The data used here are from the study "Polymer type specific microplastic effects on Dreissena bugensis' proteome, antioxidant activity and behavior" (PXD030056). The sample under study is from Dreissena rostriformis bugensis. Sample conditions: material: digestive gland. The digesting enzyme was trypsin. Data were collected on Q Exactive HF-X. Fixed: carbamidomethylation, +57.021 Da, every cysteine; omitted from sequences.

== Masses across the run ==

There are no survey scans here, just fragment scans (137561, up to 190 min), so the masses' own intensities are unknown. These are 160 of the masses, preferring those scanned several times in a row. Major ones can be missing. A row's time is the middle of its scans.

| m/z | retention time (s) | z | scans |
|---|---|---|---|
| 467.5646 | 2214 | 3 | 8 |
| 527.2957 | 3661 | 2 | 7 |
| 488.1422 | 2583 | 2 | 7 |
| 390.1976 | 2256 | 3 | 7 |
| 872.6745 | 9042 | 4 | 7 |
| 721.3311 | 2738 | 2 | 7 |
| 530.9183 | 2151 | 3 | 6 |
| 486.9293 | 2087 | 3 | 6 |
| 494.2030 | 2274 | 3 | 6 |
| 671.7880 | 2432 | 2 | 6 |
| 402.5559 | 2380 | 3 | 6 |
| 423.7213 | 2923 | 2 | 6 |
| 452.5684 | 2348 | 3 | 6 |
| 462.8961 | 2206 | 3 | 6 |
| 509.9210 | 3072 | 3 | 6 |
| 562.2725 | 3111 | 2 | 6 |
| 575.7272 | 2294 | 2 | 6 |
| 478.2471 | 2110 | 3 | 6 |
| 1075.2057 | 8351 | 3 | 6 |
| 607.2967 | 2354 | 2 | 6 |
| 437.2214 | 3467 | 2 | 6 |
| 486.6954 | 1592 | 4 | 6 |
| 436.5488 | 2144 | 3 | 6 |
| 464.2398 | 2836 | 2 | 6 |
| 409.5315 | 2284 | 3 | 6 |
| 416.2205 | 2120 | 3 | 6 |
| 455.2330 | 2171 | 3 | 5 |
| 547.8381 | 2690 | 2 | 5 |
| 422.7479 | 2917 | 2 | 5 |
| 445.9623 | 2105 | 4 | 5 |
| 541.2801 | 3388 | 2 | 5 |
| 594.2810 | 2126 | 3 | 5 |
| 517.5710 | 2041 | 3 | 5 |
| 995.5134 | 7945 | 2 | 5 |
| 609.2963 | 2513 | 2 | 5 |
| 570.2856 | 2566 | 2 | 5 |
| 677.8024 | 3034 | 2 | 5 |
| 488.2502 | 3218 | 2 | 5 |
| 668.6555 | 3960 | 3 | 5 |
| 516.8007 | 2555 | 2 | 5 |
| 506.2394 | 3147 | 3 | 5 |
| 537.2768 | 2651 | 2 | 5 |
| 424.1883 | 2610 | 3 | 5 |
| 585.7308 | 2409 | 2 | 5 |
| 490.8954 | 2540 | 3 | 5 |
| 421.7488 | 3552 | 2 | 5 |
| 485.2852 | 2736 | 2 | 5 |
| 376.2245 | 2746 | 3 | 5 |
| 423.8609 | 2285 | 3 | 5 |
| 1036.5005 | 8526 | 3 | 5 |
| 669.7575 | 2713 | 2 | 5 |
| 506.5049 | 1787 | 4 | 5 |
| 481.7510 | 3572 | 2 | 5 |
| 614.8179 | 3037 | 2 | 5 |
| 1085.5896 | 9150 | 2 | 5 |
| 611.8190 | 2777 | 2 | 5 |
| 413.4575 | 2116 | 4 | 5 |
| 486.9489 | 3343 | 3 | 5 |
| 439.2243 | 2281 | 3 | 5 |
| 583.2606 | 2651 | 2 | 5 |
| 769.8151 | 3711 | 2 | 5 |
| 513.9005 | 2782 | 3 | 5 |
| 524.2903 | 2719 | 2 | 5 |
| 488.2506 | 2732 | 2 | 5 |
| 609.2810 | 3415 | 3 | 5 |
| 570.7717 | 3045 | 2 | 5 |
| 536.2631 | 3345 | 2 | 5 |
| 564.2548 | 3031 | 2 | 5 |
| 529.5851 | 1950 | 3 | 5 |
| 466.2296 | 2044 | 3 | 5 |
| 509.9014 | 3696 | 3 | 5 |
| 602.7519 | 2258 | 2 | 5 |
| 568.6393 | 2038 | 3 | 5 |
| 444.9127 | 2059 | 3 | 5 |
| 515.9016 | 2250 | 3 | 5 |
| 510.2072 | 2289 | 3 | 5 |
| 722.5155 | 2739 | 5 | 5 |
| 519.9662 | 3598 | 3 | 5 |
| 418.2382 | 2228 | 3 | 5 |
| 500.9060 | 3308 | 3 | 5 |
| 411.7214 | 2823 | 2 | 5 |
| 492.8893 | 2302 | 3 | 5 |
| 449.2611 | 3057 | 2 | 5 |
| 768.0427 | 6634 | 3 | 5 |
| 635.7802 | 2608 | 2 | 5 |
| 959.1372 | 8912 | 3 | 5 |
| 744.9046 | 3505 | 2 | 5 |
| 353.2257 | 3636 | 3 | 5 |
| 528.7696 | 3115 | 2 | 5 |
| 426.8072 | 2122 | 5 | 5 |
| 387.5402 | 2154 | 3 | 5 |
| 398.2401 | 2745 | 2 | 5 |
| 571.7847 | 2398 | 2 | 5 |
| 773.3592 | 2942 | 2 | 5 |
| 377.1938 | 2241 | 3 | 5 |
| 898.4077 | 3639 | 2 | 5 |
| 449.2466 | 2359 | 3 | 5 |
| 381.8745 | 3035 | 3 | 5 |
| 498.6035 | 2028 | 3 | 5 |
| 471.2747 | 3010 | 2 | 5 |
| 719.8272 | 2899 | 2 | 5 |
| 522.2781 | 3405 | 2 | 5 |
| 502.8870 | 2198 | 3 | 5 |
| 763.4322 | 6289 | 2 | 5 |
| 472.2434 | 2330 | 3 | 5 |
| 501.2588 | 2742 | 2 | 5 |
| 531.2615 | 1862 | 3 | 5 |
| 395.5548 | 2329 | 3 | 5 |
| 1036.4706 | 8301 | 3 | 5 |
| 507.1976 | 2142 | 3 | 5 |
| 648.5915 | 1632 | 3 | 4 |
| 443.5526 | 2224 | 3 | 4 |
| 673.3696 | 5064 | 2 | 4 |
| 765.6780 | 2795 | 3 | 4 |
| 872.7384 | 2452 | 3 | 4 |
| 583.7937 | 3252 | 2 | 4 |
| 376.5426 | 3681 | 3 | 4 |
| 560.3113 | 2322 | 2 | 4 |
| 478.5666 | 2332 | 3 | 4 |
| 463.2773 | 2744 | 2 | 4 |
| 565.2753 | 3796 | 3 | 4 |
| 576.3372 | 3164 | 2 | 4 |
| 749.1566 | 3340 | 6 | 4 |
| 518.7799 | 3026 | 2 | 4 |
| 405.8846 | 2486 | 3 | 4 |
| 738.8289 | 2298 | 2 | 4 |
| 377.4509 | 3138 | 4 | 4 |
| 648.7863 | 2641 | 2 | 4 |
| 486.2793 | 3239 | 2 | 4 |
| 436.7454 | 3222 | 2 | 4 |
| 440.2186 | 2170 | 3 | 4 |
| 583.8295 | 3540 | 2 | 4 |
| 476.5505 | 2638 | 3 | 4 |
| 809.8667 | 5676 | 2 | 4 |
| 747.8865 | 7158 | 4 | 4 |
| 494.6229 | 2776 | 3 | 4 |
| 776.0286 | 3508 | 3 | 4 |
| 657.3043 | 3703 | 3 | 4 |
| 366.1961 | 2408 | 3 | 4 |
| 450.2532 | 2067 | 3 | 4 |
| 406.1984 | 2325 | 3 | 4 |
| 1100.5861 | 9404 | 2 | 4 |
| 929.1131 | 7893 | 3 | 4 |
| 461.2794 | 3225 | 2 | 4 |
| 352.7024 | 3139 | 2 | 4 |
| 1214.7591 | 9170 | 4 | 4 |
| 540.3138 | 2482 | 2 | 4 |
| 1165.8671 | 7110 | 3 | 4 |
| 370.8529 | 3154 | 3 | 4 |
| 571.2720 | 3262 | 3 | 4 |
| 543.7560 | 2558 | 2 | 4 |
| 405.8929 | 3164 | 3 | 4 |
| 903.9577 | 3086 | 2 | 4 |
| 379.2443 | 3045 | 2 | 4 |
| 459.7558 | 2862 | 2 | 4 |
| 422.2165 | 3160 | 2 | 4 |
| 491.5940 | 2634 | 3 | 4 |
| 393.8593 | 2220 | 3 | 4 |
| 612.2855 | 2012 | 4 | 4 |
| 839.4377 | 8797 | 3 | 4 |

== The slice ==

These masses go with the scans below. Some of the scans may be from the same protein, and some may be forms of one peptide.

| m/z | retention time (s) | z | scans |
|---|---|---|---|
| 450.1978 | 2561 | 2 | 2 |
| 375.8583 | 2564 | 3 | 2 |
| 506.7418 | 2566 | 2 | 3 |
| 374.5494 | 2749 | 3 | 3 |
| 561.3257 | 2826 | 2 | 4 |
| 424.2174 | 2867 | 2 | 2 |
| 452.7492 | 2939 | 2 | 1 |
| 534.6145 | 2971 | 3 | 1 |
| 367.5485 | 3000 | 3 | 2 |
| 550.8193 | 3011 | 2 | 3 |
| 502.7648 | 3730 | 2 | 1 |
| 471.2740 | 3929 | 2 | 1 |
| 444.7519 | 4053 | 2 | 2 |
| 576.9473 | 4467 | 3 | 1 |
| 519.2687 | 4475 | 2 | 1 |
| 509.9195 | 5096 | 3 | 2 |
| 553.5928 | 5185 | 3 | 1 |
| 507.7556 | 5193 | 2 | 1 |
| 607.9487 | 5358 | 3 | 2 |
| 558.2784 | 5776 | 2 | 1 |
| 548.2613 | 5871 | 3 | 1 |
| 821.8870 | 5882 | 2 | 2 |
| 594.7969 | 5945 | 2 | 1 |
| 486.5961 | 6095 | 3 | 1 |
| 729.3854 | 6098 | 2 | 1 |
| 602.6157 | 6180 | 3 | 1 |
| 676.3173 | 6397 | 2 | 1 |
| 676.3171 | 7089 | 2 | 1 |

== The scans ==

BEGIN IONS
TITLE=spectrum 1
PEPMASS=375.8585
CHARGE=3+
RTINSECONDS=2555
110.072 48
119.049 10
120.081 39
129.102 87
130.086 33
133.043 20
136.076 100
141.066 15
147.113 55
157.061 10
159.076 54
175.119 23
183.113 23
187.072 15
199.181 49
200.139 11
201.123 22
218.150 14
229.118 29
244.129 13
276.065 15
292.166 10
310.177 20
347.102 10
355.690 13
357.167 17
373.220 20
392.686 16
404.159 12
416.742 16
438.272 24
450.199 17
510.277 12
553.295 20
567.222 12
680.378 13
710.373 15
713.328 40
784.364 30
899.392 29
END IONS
Explained peaks:
129.102: y1-H2O+
130.086: y1-NH3+
133.043: immonium C(cam)
136.076: immonium Y
147.113: y1+
159.076: internal-DA-CO
187.072: internal-DA
199.181: a2+
201.123: internal-LD-CO
229.118: internal-LD
244.129: internal-DK
276.065: internal-CD
292.166: y2-H2O+
310.177: y2+
347.102: internal-DAC
357.167: y5++
392.686: y6++
404.159: internal-CDK
438.272: y3+
450.199: y7++
553.295: y4+
567.222: internal-CDKY
713.328: y5+
784.364: y6+
899.392: y7+
Top hit: LLDACDKYK
Est. probability: 99%
From: Proline iminopeptidase (DPMN_057837, A0A9D4HFD0, Dreissena polymorpha)

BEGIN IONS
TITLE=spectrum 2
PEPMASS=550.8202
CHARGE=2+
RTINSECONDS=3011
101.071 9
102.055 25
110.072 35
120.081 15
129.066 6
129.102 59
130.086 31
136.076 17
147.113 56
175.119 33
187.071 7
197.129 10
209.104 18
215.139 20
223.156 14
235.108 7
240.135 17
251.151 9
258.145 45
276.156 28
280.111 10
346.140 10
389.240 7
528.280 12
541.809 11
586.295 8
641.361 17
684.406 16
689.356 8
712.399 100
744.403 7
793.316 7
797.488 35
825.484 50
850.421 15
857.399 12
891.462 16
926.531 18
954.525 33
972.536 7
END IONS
Explained peaks:
102.055: immonium E
129.102: y1-H2O+
130.086: y1-NH3+
147.113: y1+
258.145: y2-H2O+
276.156: y2+
389.240: y3+
528.280: b4+
541.809: precursor-H2O++
641.361: b5+
684.406: a6+
712.399: b6+
797.488: a7+
825.484: b7+
926.531: a8+
954.525: b8+
Top hit: LREELAIEK
Est. probability: 98%
From: Proline iminopeptidase (DPMN_057837, A0A9D4HFD0, Dreissena polymorpha)

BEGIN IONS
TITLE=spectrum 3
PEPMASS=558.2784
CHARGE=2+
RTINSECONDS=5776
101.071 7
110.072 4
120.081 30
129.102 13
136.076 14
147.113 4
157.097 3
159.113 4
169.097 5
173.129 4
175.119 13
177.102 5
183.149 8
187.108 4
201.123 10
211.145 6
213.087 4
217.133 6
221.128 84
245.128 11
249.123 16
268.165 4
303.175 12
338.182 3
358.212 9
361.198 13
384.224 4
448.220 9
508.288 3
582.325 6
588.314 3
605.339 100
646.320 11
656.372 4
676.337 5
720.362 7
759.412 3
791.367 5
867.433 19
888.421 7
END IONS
Explained peaks:
120.081: immonium F
136.076: immonium Y
169.097: internal-PA
175.119: y1+
213.087: internal-DP
221.128: a2+
249.123: b2+
268.165: internal-PAV
303.175: y5++
338.182: y2+
508.288: y4+
588.314: y5-NH3+
605.339: y5+
720.362: y6+
867.433: y7+
Top hit: TFFDPAVYR
Est. probability: 99%
From: Proline iminopeptidase (DPMN_057837, A0A9D4HFD0, Dreissena polymorpha)
Likely co-fragmented peptide: LPFLPTPM(ox)GK (2+, m/z 558.81): y1+ 147.113, b2+ 211.145, b3+ 358.212, y4+ 448.220, y6+ 646.320, y7+ 759.412

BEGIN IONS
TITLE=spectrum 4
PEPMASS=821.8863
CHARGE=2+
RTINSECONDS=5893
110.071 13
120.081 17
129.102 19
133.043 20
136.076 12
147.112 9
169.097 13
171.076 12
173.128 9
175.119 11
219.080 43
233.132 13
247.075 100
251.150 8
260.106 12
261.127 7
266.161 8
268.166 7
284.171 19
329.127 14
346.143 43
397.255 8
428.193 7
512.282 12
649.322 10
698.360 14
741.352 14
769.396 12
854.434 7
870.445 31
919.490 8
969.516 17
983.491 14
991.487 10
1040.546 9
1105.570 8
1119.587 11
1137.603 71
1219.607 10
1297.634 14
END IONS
Explained peaks:
110.071: immonium H
129.102: y1-H2O+
133.043: immonium C(cam)
147.112: y1+
169.097: internal-PA
219.080: a2+
247.075: b2+
251.150: internal-LH
260.106: internal-VC
266.161: y2-H2O+
268.166: internal-PAV
284.171: y2+
329.127: internal-CPA
346.143: b3+
397.255: y3+
428.193: internal-VCPA
512.282: y4+
649.322: y11++
698.360: y5+
769.396: y6+
870.445: y7+
969.516: y8+
1040.546: y9+
1119.587: y10-H2O+
1137.603: y10+
1297.634: y11+
Top hit: DMVCPAVTAWDLHK
Est. probability: 99%
From: Proline iminopeptidase (DPMN_057837, A0A9D4HFD0, Dreissena polymorpha)

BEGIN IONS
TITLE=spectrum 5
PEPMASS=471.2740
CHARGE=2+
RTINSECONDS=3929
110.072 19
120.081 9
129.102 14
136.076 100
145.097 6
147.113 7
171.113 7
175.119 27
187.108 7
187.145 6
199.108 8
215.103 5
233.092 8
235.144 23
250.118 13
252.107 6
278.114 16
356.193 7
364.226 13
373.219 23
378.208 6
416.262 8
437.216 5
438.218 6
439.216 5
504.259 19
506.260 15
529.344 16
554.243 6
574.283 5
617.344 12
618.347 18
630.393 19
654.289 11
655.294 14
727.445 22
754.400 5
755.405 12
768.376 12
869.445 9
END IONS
Explained peaks:
175.119: y1+
187.108: a2+
215.103: b2+
364.226: y6++
416.262: y3+
529.344: y4+
630.393: y5+
727.445: y6+
Top hit: VDPTLLQR
Est. probability: 99%
From: Proline iminopeptidase (DPMN_057837, A0A9D4HFD0, Dreissena polymorpha)

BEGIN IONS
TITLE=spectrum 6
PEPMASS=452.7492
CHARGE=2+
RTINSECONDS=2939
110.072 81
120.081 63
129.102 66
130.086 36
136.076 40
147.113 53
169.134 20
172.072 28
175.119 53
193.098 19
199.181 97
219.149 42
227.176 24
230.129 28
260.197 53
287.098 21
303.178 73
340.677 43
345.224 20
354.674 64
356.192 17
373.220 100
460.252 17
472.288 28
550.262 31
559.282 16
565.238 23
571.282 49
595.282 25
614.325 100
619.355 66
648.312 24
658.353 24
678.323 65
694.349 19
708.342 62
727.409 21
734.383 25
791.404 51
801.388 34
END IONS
Explained peaks:
175.119: y1+
199.181: a2+
227.176: b2+
303.178: y2+
565.238: y4+
614.325: y5-CH4SO+
678.323: y5+
727.409: y6-CH4SO+
791.404: y6+
Top hit: IILM(ox)DQR
Est. probability: 99%
From: Proline iminopeptidase (DPMN_057837, A0A9D4HFD0, Dreissena polymorpha)

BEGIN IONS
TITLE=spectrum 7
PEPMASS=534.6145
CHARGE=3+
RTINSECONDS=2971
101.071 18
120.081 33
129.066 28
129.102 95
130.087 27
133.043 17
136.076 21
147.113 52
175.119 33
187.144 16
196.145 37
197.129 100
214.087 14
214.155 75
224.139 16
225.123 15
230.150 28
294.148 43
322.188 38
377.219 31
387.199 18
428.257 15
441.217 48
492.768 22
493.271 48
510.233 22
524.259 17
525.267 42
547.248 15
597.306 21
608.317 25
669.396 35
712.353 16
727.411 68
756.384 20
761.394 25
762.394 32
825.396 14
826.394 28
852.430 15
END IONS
Explained peaks:
136.076: immonium Y
175.119: y1+
387.199: y3+
524.259: y4+
608.317: b11++
852.430: y7+
Top hit: STLALTYAEKHPDR
Est. probability: 35%
Lower-ranked matches: AKEAEQVRLDNEAK as its M+1 isotope 20%
From: Proline iminopeptidase (DPMN_057837, A0A9D4HFD0, Dreissena polymorpha), if the peptide is right

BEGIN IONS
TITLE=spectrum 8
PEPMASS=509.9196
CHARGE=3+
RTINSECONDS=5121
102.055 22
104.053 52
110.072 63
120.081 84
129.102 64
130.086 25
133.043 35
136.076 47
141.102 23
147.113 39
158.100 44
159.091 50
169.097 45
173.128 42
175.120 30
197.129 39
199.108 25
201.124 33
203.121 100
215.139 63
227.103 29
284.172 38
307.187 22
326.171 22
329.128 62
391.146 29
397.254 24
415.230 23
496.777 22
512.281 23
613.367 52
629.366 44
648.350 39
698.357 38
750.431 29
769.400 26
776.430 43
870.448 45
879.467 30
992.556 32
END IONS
Compared with scan 4, this peptide measures about 115.02 Da lighter. The peaks in common include that scan's y1+, y2+, y3+, y4+, y5+, y6+ and y7+.
Explained peaks:
104.053: immonium M
110.072: immonium H
129.102: y1-H2O+
130.086: y1-NH3+
133.043: immonium C(cam)
147.113: y1+
159.091: immonium W
203.121: a2+
284.172: y2+
329.128: internal-CPA
391.146: b3+
397.254: y3+
512.281: y4+
698.357: y5+
769.400: y6+
870.448: y7+
Top hit: MVCPAVTAWDLHK
Est. probability: 99%
From: Proline iminopeptidase (DPMN_057837, A0A9D4HFD0, Dreissena polymorpha)

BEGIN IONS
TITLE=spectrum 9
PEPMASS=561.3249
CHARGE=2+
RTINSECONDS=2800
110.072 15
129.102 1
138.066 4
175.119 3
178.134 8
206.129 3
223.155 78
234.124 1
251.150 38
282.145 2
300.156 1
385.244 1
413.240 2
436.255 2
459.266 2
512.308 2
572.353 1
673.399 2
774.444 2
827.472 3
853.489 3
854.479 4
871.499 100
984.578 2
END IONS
Explained peaks:
110.072: immonium H
175.119: y1+
223.155: a2+
251.150: b2+
282.145: internal-PTT-H2O
300.156: internal-PTT
413.240: internal-IPTT
436.255: y8++
459.266: y4+
512.308: internal-PTTIV
572.353: y5+
673.399: y6+
774.444: y7+
853.489: y8-H2O+
854.479: y8-NH3+
871.499: y8+
984.578: y9+
Top hit: HIPTTIVQGR
Est. probability: 99%
From: Proline iminopeptidase (DPMN_057837, A0A9D4HFD0, Dreissena polymorpha)

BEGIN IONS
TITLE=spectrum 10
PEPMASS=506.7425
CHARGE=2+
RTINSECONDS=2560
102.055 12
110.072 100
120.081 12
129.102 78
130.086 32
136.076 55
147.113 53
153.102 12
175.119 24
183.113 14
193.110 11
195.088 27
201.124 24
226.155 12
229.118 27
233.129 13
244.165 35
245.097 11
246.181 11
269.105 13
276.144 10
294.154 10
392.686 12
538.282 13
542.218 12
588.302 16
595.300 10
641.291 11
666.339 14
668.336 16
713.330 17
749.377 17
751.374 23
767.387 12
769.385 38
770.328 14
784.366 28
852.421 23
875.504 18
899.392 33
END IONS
Relative to scan 1, the neutral mass is about 113.08 Da lighter. Shared peaks include that scan's y1+, y5+, y6+, y6++ and y7+.
Explained peaks:
129.102: y1-H2O+
130.086: y1-NH3+
136.076: immonium Y
147.113: y1+
201.124: a2+
229.118: b2+
392.686: y6++
713.330: y5+
784.366: y6+
899.392: y7+
Top hit: LDACDKYK
Est. probability: 98%
From: Proline iminopeptidase (DPMN_057837, A0A9D4HFD0, Dreissena polymorpha)

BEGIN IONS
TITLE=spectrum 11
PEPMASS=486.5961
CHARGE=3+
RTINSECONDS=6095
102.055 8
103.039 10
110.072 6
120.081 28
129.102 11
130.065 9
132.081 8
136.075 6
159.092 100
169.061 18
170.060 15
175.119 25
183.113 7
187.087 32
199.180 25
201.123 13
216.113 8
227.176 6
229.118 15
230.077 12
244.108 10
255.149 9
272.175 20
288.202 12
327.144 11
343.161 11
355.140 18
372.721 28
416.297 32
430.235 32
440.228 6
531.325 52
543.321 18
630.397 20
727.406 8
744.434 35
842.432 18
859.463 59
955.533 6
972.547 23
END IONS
Explained peaks:
102.055: a1+
159.092: immonium W
169.061: b2-H2O+
175.119: y1+
199.180: internal-IL-CO
201.123: internal-LD-CO
216.113: internal-GW-CO
227.176: internal-IL
229.118: internal-LD
230.077: internal-DN
244.108: internal-GW
288.202: y2+
343.161: internal-LDN
355.140: b3-H2O+
372.721: y6++
416.297: y3+
430.235: y7++
531.325: y4+
543.321: y9++
630.397: y5+
727.406: y6-NH3+
744.434: y6+
842.432: y7-NH3+
859.463: y7+
972.547: y8+
Top hit: EGWILDNVDKIR
Est. probability: 99%
From: Proline iminopeptidase (DPMN_057837, A0A9D4HFD0, Dreissena polymorpha)

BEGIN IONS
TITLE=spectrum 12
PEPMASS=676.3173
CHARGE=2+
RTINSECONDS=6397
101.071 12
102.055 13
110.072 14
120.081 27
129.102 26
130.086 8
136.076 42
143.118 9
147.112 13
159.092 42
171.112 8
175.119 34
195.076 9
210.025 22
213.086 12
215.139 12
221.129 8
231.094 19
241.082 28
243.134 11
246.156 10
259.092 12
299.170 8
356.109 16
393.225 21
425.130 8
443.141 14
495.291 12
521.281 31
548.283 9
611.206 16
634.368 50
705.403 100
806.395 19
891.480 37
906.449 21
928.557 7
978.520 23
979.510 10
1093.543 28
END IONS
Explained peaks:
101.071: immonium Q
102.055: a1+
120.081: immonium F
159.092: immonium W
175.119: y1+
231.094: a2+
241.082: b2-H2O+
246.156: y2+
259.092: b2+
356.109: b3-H2O+
393.225: y3+
443.141: b4-H2O+
521.281: y4+
634.368: y5+
705.403: y6+
891.480: y7+
978.520: y8+
1093.543: y9+
Top hit: EEDSWALQFAR
Est. probability: 99%
From: Proline iminopeptidase (DPMN_057837, A0A9D4HFD0, Dreissena polymorpha)

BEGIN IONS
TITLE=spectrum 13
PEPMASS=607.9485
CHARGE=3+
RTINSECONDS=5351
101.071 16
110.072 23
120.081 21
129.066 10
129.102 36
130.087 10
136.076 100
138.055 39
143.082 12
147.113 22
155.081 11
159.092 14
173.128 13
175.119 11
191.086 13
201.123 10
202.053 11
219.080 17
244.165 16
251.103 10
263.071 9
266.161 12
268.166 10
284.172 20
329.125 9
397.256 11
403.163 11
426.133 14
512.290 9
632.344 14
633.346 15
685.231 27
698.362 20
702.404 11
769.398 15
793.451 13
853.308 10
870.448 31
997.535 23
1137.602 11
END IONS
Compared with scan 4, the neutral mass is about 179.07 Da heavier. Recurring here: scan 4's y1+, y2+, y3+, y5+, y6+, y7+ and y10+. Shifted by that mass: that scan's b2+ to 426.133 (b3+ here).
Explained peaks:
110.072: immonium H
129.102: y1-H2O+
130.087: y1-NH3+
136.076: immonium Y
147.113: y1+
159.092: immonium W
173.128: internal-VT-CO
201.123: internal-VT
251.103: a2+
263.071: internal-DM(ox)
266.161: y2-H2O+
268.166: internal-PAV
284.172: y2+
329.125: internal-CPA
397.256: y3+
426.133: b3+
685.231: b5+
698.362: y5+
769.398: y6+
870.448: y7+
1137.602: y10+
Top hit: YDM(ox)VCPAVTAWDLHK
Est. probability: 99%
From: Proline iminopeptidase (DPMN_057837, A0A9D4HFD0, Dreissena polymorpha)

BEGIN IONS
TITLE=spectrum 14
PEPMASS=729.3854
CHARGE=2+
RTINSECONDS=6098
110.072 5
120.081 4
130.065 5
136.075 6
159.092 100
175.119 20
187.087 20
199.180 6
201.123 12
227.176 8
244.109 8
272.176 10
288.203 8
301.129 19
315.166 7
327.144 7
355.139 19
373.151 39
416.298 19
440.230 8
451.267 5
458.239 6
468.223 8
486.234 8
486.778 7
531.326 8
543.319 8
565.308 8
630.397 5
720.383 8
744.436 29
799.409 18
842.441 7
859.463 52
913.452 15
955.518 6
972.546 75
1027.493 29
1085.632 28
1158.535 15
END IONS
Same neutral mass as scan 11, in a different charge state and at about the same time. Shared peaks include scan 11's y2+, y3+, y4+, y5+, y6+, y7+, y8+ and y9++.
Explained peaks:
159.092: immonium W
175.119: y1+
199.180: internal-IL-CO
227.176: internal-IL
244.109: internal-GW
288.203: y2+
355.139: b3-H2O+
373.151: b3+
416.298: y3+
458.239: a4+
468.223: b4-H2O+
486.234: b4+
486.778: y8++
531.326: y4+
543.319: y9++
630.397: y5+
720.383: precursor-H2O++
744.436: y6+
842.441: y7-NH3+
859.463: y7+
955.518: y8-NH3+
972.546: y8+
1085.632: y9+
Top hit: EGWILDNVDKIR
Est. probability: 90%
From: Proline iminopeptidase (DPMN_057837, A0A9D4HFD0, Dreissena polymorpha)

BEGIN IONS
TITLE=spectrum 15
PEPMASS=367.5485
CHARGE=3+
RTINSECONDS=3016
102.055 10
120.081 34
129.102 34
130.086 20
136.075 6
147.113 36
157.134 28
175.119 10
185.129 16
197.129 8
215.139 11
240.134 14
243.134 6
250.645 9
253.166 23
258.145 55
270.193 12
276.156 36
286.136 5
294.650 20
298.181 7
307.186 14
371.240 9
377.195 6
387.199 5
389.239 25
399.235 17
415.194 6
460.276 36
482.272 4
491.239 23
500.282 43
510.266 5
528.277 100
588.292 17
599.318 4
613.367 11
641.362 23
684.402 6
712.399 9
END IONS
Same neutral mass as scan 2, at another charge and at about the same time. Shared peaks include that scan's b4+, b5+, b6+, y1+, y2+ and y3+.
Explained peaks:
102.055: immonium E
129.102: y1-H2O+
130.086: y1-NH3+
147.113: y1+
157.134: internal-LA-CO
185.129: internal-LA
215.139: internal-EL-CO
243.134: internal-EL
253.166: b2-NH3+
258.145: y2-H2O+
270.193: b2+
276.156: y2+
371.240: a3+
389.239: y3+
399.235: b3+
415.194: internal-REE
460.276: y4+
500.282: a4+
510.266: b4-H2O+
528.277: b4+
613.367: a5+
641.362: b5+
684.402: a6+
712.399: b6+
Top hit: LREELAIEK
Est. probability: 99%
From: Proline iminopeptidase (DPMN_057837, A0A9D4HFD0, Dreissena polymorpha)

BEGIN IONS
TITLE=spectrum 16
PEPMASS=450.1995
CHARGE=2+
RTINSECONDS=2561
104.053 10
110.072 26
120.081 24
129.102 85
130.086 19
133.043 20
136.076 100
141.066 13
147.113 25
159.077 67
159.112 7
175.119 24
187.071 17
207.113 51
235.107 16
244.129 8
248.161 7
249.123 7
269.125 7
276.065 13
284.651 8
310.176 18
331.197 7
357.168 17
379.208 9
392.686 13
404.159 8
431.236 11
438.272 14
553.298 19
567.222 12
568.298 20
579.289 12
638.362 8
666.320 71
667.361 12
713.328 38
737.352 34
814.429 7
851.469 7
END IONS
Compared with scan 10, this peptide measures about 113.09 Da lighter. The peaks in common include that scan's y1+, y5+ and y6++.
Explained peaks:
129.102: y1-H2O+
130.086: y1-NH3+
133.043: immonium C(cam)
136.076: immonium Y
147.113: y1+
159.077: a2+
187.071: b2+
310.176: y2+
357.168: y5++
392.686: y6++
404.159: internal-CDK
438.272: y3+
553.298: y4+
567.222: internal-CDKY
713.328: y5+
Top hit: DACDKYK
Est. probability: 99%
From: Proline iminopeptidase (DPMN_057837, A0A9D4HFD0, Dreissena polymorpha)

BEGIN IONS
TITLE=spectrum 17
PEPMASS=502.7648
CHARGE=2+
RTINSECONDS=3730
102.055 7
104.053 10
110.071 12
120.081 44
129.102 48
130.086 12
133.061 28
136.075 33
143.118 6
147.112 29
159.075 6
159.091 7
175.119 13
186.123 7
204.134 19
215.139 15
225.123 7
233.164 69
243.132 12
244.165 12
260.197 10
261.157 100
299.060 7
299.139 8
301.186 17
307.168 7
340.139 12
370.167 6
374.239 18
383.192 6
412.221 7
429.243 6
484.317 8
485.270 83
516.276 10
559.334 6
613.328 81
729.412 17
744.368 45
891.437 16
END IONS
Explained peaks:
104.053: immonium M
120.081: immonium F
129.102: y1-H2O+
130.086: y1-NH3+
147.112: y1+
233.164: a2+
244.165: y2+
261.157: b2+
301.186: y3+
307.168: y6++
412.221: y4-NH3+
429.243: y4+
516.276: y5+
613.328: y6+
744.368: y7+
891.437: y8+
Top hit: IFMPSQGPK
Est. probability: 99%
From: Cilia-and flagella-associated protein 96 (DPMN_030976, A0A9D4RGW0, Dreissena polymorpha)

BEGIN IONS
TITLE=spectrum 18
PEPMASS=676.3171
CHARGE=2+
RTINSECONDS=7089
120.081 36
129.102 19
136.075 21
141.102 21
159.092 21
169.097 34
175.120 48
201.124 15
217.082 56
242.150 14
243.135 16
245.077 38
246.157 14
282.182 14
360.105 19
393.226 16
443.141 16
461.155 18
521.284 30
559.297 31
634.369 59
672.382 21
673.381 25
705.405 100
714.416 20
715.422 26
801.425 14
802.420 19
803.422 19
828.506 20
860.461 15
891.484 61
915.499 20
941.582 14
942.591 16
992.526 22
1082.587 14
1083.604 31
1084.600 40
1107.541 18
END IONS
Same precursor as scan 12, but 12 min later. Shared peaks include scan 12's y1+, y2+, y3+, y4+, y5+, y6+ and y7+.
Explained peaks:
120.081: immonium F
159.092: immonium W
175.120: y1+
246.157: y2+
393.226: y3+
443.141: b4-H2O+
461.155: b4+
521.284: y4+
634.369: y5+
705.405: y6+
891.484: y7+
Top hit: EEDSWALQFAR
Est. probability: 99%
From: Proline iminopeptidase (DPMN_057837, A0A9D4HFD0, Dreissena polymorpha)

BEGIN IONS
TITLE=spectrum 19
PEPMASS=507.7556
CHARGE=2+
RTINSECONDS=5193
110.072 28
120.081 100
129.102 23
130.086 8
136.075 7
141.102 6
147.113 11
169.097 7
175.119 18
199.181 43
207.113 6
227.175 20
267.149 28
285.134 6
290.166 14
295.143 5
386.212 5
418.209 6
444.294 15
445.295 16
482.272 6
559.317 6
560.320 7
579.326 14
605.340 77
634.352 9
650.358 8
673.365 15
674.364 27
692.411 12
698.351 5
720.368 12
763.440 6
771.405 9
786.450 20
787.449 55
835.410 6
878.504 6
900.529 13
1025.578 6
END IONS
Explained peaks:
120.081: immonium F
136.075: immonium Y
175.119: y1+
267.149: a2+
295.143: b2+
605.340: y5+
720.368: y6+
Top hit: FFDPAVYR
Est. probability: 45%
From: Proline iminopeptidase (DPMN_057837, A0A9D4HFD0, Dreissena polymorpha), if the peptide is right

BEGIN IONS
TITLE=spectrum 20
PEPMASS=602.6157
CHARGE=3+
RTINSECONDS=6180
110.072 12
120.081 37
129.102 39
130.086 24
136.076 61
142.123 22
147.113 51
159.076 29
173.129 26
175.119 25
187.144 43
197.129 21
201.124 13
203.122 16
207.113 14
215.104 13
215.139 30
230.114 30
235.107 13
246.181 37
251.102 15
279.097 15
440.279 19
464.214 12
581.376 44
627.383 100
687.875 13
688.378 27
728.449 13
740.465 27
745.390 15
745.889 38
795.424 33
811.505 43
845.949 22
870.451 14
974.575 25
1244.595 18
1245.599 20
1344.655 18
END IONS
Explained peaks:
110.072: immonium H
129.102: y1-H2O+
130.086: y1-NH3+
136.076: immonium Y
147.113: y1+
251.102: a2+
279.097: b2+
870.451: y7+
Top hit: YDMVCPAVTAWDLHK
Est. probability: 60%
From: Proline iminopeptidase (DPMN_057837, A0A9D4HFD0, Dreissena polymorpha), if the peptide is right
Likely co-fragmented peptide: TGAYAIPILER (2+, m/z 602.34): b2+ 159.076, y1+ 175.119, b3+ 230.114, b5+ 464.214, y5+ 627.383, y6+ 740.465, y7+ 811.505

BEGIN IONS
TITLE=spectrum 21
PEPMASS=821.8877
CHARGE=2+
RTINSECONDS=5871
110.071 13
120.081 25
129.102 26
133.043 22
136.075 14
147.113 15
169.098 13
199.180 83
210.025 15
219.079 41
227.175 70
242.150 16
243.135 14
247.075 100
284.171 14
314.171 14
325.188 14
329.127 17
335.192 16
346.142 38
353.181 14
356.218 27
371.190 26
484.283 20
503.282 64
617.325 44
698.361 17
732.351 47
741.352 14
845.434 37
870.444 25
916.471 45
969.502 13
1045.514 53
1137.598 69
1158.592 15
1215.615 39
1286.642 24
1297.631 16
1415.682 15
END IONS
Same precursor as scan 4 and at about the same time. Recurring here: scan 4's b2+, b3+, y1+, y2+, y5+, y7+, y10+ and y11+.
Explained peaks:
110.071: immonium H
129.102: y1-H2O+
133.043: immonium C(cam)
147.113: y1+
219.079: a2+
247.075: b2+
284.171: y2+
329.127: internal-CPA
346.142: b3+
698.361: y5+
870.444: y7+
1137.598: y10+
1297.631: y11+
Top hit: DMVCPAVTAWDLHK
Est. probability: 99%
From: Proline iminopeptidase (DPMN_057837, A0A9D4HFD0, Dreissena polymorpha)

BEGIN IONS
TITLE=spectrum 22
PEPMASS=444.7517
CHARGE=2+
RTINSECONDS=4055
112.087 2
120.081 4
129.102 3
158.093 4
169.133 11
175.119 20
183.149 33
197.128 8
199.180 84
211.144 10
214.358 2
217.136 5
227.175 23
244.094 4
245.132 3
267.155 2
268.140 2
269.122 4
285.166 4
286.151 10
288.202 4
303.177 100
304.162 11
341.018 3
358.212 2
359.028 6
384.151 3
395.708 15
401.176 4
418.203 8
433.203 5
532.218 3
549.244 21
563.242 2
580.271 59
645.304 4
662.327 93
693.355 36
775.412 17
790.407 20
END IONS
Compared with scan 6, the neutral mass is about 15.99 Da lighter. Shared peaks include that scan's b2+, y1+ and y2+. Moved by the same mass: scan 6's y4+ to 549.244, y5+ to 662.327, y6+ to 775.412.
Explained peaks:
112.087: immonium R-NH3
158.093: y1-NH3+
175.119: y1+
199.180: a2+
217.136: internal-LM-CO
227.175: b2+
244.094: internal-DQ
245.132: internal-LM
285.166: y2-H2O+
286.151: y2-NH3+
303.177: y2+
401.176: y3-NH3+
418.203: y3+
532.218: y4-NH3+
549.244: y4+
645.304: y5-NH3+
662.327: y5+
775.412: y6+
Top hit: IILMDQR
Est. probability: 99%
From: Proline iminopeptidase (DPMN_057837, A0A9D4HFD0, Dreissena polymorpha)

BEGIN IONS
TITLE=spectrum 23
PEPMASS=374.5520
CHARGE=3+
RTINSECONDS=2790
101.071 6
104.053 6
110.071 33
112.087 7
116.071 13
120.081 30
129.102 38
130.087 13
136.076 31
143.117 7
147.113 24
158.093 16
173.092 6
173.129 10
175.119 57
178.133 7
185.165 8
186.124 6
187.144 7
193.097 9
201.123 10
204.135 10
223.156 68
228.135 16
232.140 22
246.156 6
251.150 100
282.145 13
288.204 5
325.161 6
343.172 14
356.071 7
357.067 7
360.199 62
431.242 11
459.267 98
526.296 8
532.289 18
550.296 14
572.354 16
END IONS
Same neutral mass as scan 9, at another charge and at about the same time. Recurring here: that scan's b2+, y1+, y4+ and y5+.
Explained peaks:
101.071: immonium Q
110.071: immonium H
112.087: immonium R-NH3
158.093: y1-NH3+
175.119: y1+
223.156: a2+
228.135: internal-VQ
232.140: y2+
251.150: b2+
343.172: y3-NH3+
360.199: y3+
431.242: b4-H2O+
459.267: y4+
532.289: b5-H2O+
550.296: b5+
572.354: y5+
Top hit: HIPTTIVQGR
Est. probability: 99%
From: Proline iminopeptidase (DPMN_057837, A0A9D4HFD0, Dreissena polymorpha)

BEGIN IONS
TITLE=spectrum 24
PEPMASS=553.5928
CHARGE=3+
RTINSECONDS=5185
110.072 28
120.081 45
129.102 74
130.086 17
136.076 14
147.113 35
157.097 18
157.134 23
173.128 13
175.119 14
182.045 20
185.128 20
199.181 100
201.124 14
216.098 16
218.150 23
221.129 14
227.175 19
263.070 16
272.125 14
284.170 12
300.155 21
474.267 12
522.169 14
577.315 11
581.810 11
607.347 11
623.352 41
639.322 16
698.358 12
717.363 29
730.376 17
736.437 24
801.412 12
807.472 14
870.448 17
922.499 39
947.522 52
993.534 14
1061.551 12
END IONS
Relative to scan 21, the neutral mass is about 16.00 Da heavier. Shared peaks include that scan's y1+, y2+, y5+ and y7+. Moved by the same mass: that scan's b2+ to 263.070.
Explained peaks:
110.072: immonium H
129.102: y1-H2O+
130.086: y1-NH3+
147.113: y1+
263.070: b2+
284.170: y2+
522.169: b4+
698.358: y5+
870.448: y7+
Top hit: DM(ox)VCPAVTAWDLHK
Est. probability: 90%
From: Proline iminopeptidase (DPMN_057837, A0A9D4HFD0, Dreissena polymorpha)

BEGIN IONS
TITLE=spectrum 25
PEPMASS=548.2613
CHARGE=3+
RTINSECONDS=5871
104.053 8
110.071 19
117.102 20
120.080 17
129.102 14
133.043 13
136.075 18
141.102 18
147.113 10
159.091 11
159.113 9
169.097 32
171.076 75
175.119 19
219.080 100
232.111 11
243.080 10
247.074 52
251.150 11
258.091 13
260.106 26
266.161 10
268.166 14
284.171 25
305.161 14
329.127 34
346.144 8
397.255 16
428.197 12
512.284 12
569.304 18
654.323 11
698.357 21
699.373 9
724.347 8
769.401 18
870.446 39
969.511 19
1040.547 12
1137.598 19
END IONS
The same neutral mass as scan 21, at another charge and at about the same time. Recurring here: that scan's b2+, b3+, y1+, y2+, y5+, y7+ and y10+.
Explained peaks:
104.053: immonium M
110.071: immonium H
129.102: y1-H2O+
133.043: immonium C(cam)
141.102: internal-PA-CO
147.113: y1+
159.091: immonium W
169.097: internal-PA
219.080: a2+
232.111: internal-VC-CO
247.074: b2+
251.150: internal-LH
258.091: internal-CP
260.106: internal-VC
266.161: y2-H2O+
268.166: internal-PAV
284.171: y2+
329.127: internal-CPA
346.144: b3+
397.255: y3+
428.197: internal-VCPA
512.284: y4+
569.304: y10++
698.357: y5+
769.401: y6+
870.446: y7+
969.511: y8+
1040.547: y9+
1137.598: y10+
Top hit: DMVCPAVTAWDLHK
Est. probability: 99%
From: Proline iminopeptidase (DPMN_057837, A0A9D4HFD0, Dreissena polymorpha)

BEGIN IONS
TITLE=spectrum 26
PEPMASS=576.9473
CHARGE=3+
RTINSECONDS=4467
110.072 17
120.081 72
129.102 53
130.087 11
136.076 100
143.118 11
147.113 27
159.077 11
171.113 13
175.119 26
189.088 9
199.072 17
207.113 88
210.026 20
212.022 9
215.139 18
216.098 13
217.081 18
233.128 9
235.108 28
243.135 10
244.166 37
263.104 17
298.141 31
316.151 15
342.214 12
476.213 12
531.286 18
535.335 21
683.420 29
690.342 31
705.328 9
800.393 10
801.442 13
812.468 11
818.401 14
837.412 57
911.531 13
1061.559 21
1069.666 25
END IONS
Explained peaks:
120.081: immonium F
129.102: y1-H2O+
130.087: y1-NH3+
136.076: immonium Y
147.113: y1+
207.113: a2+
235.108: b2+
244.166: y2+
263.104: internal-FD
531.286: y9++
801.442: y7+
1061.559: y9+
Top hit: AYFDGNPYNSDKLPK
Est. probability: 90%
From: Cilia-and flagella-associated protein 96 (DPMN_030976, A0A9D4RGW0, Dreissena polymorpha)

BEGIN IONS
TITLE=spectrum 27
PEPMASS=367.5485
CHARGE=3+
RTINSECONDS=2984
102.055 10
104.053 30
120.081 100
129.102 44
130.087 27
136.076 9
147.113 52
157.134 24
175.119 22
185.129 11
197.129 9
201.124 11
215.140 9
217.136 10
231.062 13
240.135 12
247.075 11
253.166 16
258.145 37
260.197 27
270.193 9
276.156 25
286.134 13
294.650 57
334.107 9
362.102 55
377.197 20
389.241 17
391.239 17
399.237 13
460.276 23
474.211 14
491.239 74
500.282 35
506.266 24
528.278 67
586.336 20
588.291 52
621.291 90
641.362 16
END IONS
The same precursor as scan 15. Recurring here: that scan's b2+, b3+, b4+, b5+, y1+, y2+, y3+ and y4+.
Explained peaks:
102.055: immonium E
129.102: y1-H2O+
130.087: y1-NH3+
147.113: y1+
253.166: b2-NH3+
258.145: y2-H2O+
270.193: b2+
276.156: y2+
389.241: y3+
399.237: b3+
460.276: y4+
500.282: a4+
528.278: b4+
641.362: b5+
Top hit: LREELAIEK
Est. probability: 99%
From: Proline iminopeptidase (DPMN_057837, A0A9D4HFD0, Dreissena polymorpha)

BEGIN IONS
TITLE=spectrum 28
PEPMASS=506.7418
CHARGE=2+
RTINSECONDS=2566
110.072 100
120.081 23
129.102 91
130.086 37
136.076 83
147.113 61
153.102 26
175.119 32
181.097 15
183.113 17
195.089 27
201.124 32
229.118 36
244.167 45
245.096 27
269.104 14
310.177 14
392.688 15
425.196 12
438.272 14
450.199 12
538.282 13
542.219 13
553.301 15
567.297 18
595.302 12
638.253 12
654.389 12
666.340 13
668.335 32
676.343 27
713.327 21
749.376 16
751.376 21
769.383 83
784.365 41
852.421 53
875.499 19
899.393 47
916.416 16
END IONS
Same precursor as scan 10 and at about the same time. The peaks in common include scan 10's b2+, y1+, y5+, y6+, y6++ and y7+.
Explained peaks:
129.102: y1-H2O+
130.086: y1-NH3+
136.076: immonium Y
147.113: y1+
201.124: a2+
229.118: b2+
310.177: y2+
392.688: y6++
438.272: y3+
450.199: y7++
553.301: y4+
713.327: y5+
784.365: y6+
899.393: y7+
Top hit: LDACDKYK
Est. probability: 99%
From: Proline iminopeptidase (DPMN_057837, A0A9D4HFD0, Dreissena polymorpha)

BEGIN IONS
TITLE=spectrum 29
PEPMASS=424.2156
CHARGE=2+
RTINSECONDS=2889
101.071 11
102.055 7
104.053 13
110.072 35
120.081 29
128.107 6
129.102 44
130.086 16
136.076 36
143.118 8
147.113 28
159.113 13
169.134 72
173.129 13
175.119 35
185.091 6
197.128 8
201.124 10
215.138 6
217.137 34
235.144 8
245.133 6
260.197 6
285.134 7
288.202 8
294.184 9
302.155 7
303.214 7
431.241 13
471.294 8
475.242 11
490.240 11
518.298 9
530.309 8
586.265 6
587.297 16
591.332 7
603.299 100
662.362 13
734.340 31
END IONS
Explained peaks:
104.053: immonium M
110.072: immonium H
136.076: immonium Y
175.119: y1+
217.137: a2+
245.133: b2+
302.155: b3+
475.242: y3+
603.299: y5+
734.340: y6+
Top hit: LMGAYHR
Est. probability: 95%
From: Proline iminopeptidase (DPMN_057837, A0A9D4HFD0, Dreissena polymorpha)

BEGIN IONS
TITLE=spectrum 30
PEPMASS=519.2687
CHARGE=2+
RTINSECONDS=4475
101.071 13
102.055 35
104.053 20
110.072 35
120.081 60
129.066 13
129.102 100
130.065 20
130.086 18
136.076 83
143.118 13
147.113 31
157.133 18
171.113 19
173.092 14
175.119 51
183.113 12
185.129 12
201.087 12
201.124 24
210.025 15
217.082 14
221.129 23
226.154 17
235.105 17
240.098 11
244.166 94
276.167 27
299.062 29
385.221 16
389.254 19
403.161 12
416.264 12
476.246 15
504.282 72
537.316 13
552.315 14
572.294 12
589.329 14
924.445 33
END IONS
Explained peaks:
120.081: immonium F
129.102: y1-H2O+
130.086: y1-NH3+
136.076: immonium Y
143.118: a2+
147.113: y1+
171.113: b2+
226.154: y2-H2O+
244.166: y2+
504.282: y4+
924.445: y8+
Top hit: IGTFDPYPK
Est. probability: 99%
From: Cilia-and flagella-associated protein 96 (DPMN_030976, A0A9D4RGW0, Dreissena polymorpha)

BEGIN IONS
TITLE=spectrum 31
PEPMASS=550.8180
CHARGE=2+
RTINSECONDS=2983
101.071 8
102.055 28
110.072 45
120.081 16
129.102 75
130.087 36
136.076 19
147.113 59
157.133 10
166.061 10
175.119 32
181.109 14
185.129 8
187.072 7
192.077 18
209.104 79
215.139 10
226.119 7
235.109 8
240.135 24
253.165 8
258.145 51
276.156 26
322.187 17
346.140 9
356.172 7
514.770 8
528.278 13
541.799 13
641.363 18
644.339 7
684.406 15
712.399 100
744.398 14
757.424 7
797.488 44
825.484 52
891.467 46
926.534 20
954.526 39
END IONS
The same neutral mass as scan 15, in a different charge state. Recurring here: scan 15's b4+, b5+, b6+, y1+ and y2+.
Explained peaks:
102.055: immonium E
129.102: y1-H2O+
130.087: y1-NH3+
147.113: y1+
157.133: internal-LA-CO
185.129: internal-LA
253.165: b2-NH3+
258.145: y2-H2O+
276.156: y2+
528.278: b4+
641.363: b5+
684.406: a6+
712.399: b6+
797.488: a7+
825.484: b7+
926.534: a8+
954.526: b8+
Top hit: LREELAIEK
Est. probability: 99%
From: Proline iminopeptidase (DPMN_057837, A0A9D4HFD0, Dreissena polymorpha)

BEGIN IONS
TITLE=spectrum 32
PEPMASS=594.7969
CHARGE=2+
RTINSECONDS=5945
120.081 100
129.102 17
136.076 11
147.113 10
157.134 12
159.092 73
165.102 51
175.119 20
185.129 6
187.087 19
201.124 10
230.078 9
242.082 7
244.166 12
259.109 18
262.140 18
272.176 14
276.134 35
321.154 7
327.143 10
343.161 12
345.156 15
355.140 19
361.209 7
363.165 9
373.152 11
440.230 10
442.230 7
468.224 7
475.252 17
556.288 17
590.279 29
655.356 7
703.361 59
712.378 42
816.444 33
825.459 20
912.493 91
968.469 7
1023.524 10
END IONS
Compared with scan 14, the neutral mass is about 269.18 Da lighter. Shared peaks include scan 14's b3+. Moved by the same mass: that scan's y6+ to 475.252 (y4+ here), y7+ to 590.279 (y5+ here), y8+ to 703.361 (y6+ here), y9+ to 816.444 (y7+ here).
Explained peaks:
129.102: y1-H2O+
147.113: y1+
159.092: immonium W
262.140: y2+
343.161: internal-LDN
345.156: a3+
355.140: b3-H2O+
361.209: y3+
373.152: b3+
442.230: internal-LDNV
468.224: b4-H2O+
475.252: y4+
590.279: y5+
703.361: y6+
816.444: y7+
Top hit: EGWILDNVDK
Est. probability: 99%
From: Proline iminopeptidase (DPMN_057837, A0A9D4HFD0, Dreissena polymorpha)

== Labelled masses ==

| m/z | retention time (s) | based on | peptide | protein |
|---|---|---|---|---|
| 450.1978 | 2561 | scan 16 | DACDKYK | Proline iminopeptidase (A0A9D4HFD0) |
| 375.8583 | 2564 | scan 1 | LLDACDKYK | Proline iminopeptidase (A0A9D4HFD0) |
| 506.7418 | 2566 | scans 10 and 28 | LDACDKYK | Proline iminopeptidase (A0A9D4HFD0) |
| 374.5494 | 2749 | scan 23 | HIPTTIVQGR | Proline iminopeptidase (A0A9D4HFD0) |
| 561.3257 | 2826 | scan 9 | HIPTTIVQGR | Proline iminopeptidase (A0A9D4HFD0) |
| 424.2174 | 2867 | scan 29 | LMGAYHR | Proline iminopeptidase (A0A9D4HFD0) |
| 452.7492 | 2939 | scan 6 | IILM(ox)DQR | Proline iminopeptidase (A0A9D4HFD0) |
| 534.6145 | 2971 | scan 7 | STLALTYAEKHPDR (only a guess) | Proline iminopeptidase (A0A9D4HFD0), if the peptide is right |
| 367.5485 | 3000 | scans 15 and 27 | LREELAIEK | Proline iminopeptidase (A0A9D4HFD0) |
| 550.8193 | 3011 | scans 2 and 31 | LREELAIEK | Proline iminopeptidase (A0A9D4HFD0) |
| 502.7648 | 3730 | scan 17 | IFMPSQGPK | Cilia-and flagella-associated protein 96 (A0A9D4RGW0) |
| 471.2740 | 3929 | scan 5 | VDPTLLQR | Proline iminopeptidase (A0A9D4HFD0) |
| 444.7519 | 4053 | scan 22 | IILMDQR | Proline iminopeptidase (A0A9D4HFD0) |
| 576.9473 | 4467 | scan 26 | AYFDGNPYNSDKLPK | Cilia-and flagella-associated protein 96 (A0A9D4RGW0) |
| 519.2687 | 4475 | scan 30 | IGTFDPYPK | Cilia-and flagella-associated protein 96 (A0A9D4RGW0) |
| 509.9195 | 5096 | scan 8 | MVCPAVTAWDLHK | Proline iminopeptidase (A0A9D4HFD0) |
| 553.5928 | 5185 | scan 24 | DM(ox)VCPAVTAWDLHK | Proline iminopeptidase (A0A9D4HFD0) |
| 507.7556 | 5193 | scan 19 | FFDPAVYR (only a guess) | Proline iminopeptidase (A0A9D4HFD0), if the peptide is right |
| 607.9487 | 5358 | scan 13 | YDM(ox)VCPAVTAWDLHK | Proline iminopeptidase (A0A9D4HFD0) |
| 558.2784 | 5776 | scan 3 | TFFDPAVYR | Proline iminopeptidase (A0A9D4HFD0) |
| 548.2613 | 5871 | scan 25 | DMVCPAVTAWDLHK | Proline iminopeptidase (A0A9D4HFD0) |
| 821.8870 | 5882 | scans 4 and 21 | DMVCPAVTAWDLHK | Proline iminopeptidase (A0A9D4HFD0) |
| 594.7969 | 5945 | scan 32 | EGWILDNVDK | Proline iminopeptidase (A0A9D4HFD0) |
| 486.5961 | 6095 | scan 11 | EGWILDNVDKIR | Proline iminopeptidase (A0A9D4HFD0) |
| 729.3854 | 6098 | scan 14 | EGWILDNVDKIR | Proline iminopeptidase (A0A9D4HFD0) |
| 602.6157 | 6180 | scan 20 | YDMVCPAVTAWDLHK (uncertain) | Proline iminopeptidase (A0A9D4HFD0), if the peptide is right |
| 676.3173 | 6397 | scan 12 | EEDSWALQFAR | Proline iminopeptidase (A0A9D4HFD0) |
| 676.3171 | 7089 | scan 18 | EEDSWALQFAR | Proline iminopeptidase (A0A9D4HFD0) |

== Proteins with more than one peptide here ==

- Scans 1, 2, 3, 4, 5, 6, 8, 9, 10, 11, 12, 13, 14, 15, 16, 18, 21, 22, 23, 24, 25, 27, 28, 29, 31 and 32: 15 peptides of Proline iminopeptidase (DPMN_057837, A0A9D4HFD0, Dreissena polymorpha). These scans cover residues 84-99, 125-133, 204-210, 239-246, 248-258, 273-309 and 335-343 of its 345 residues. Scans 7, 19 and 20 may belong here too.
- Scans 17, 26 and 30: 3 peptides of Cilia-and flagella-associated protein 96 (DPMN_030976, A0A9D4RGW0, Dreissena polymorpha). These scans cover residues 201-215, 246-254 and 277-285 of its 314 residues.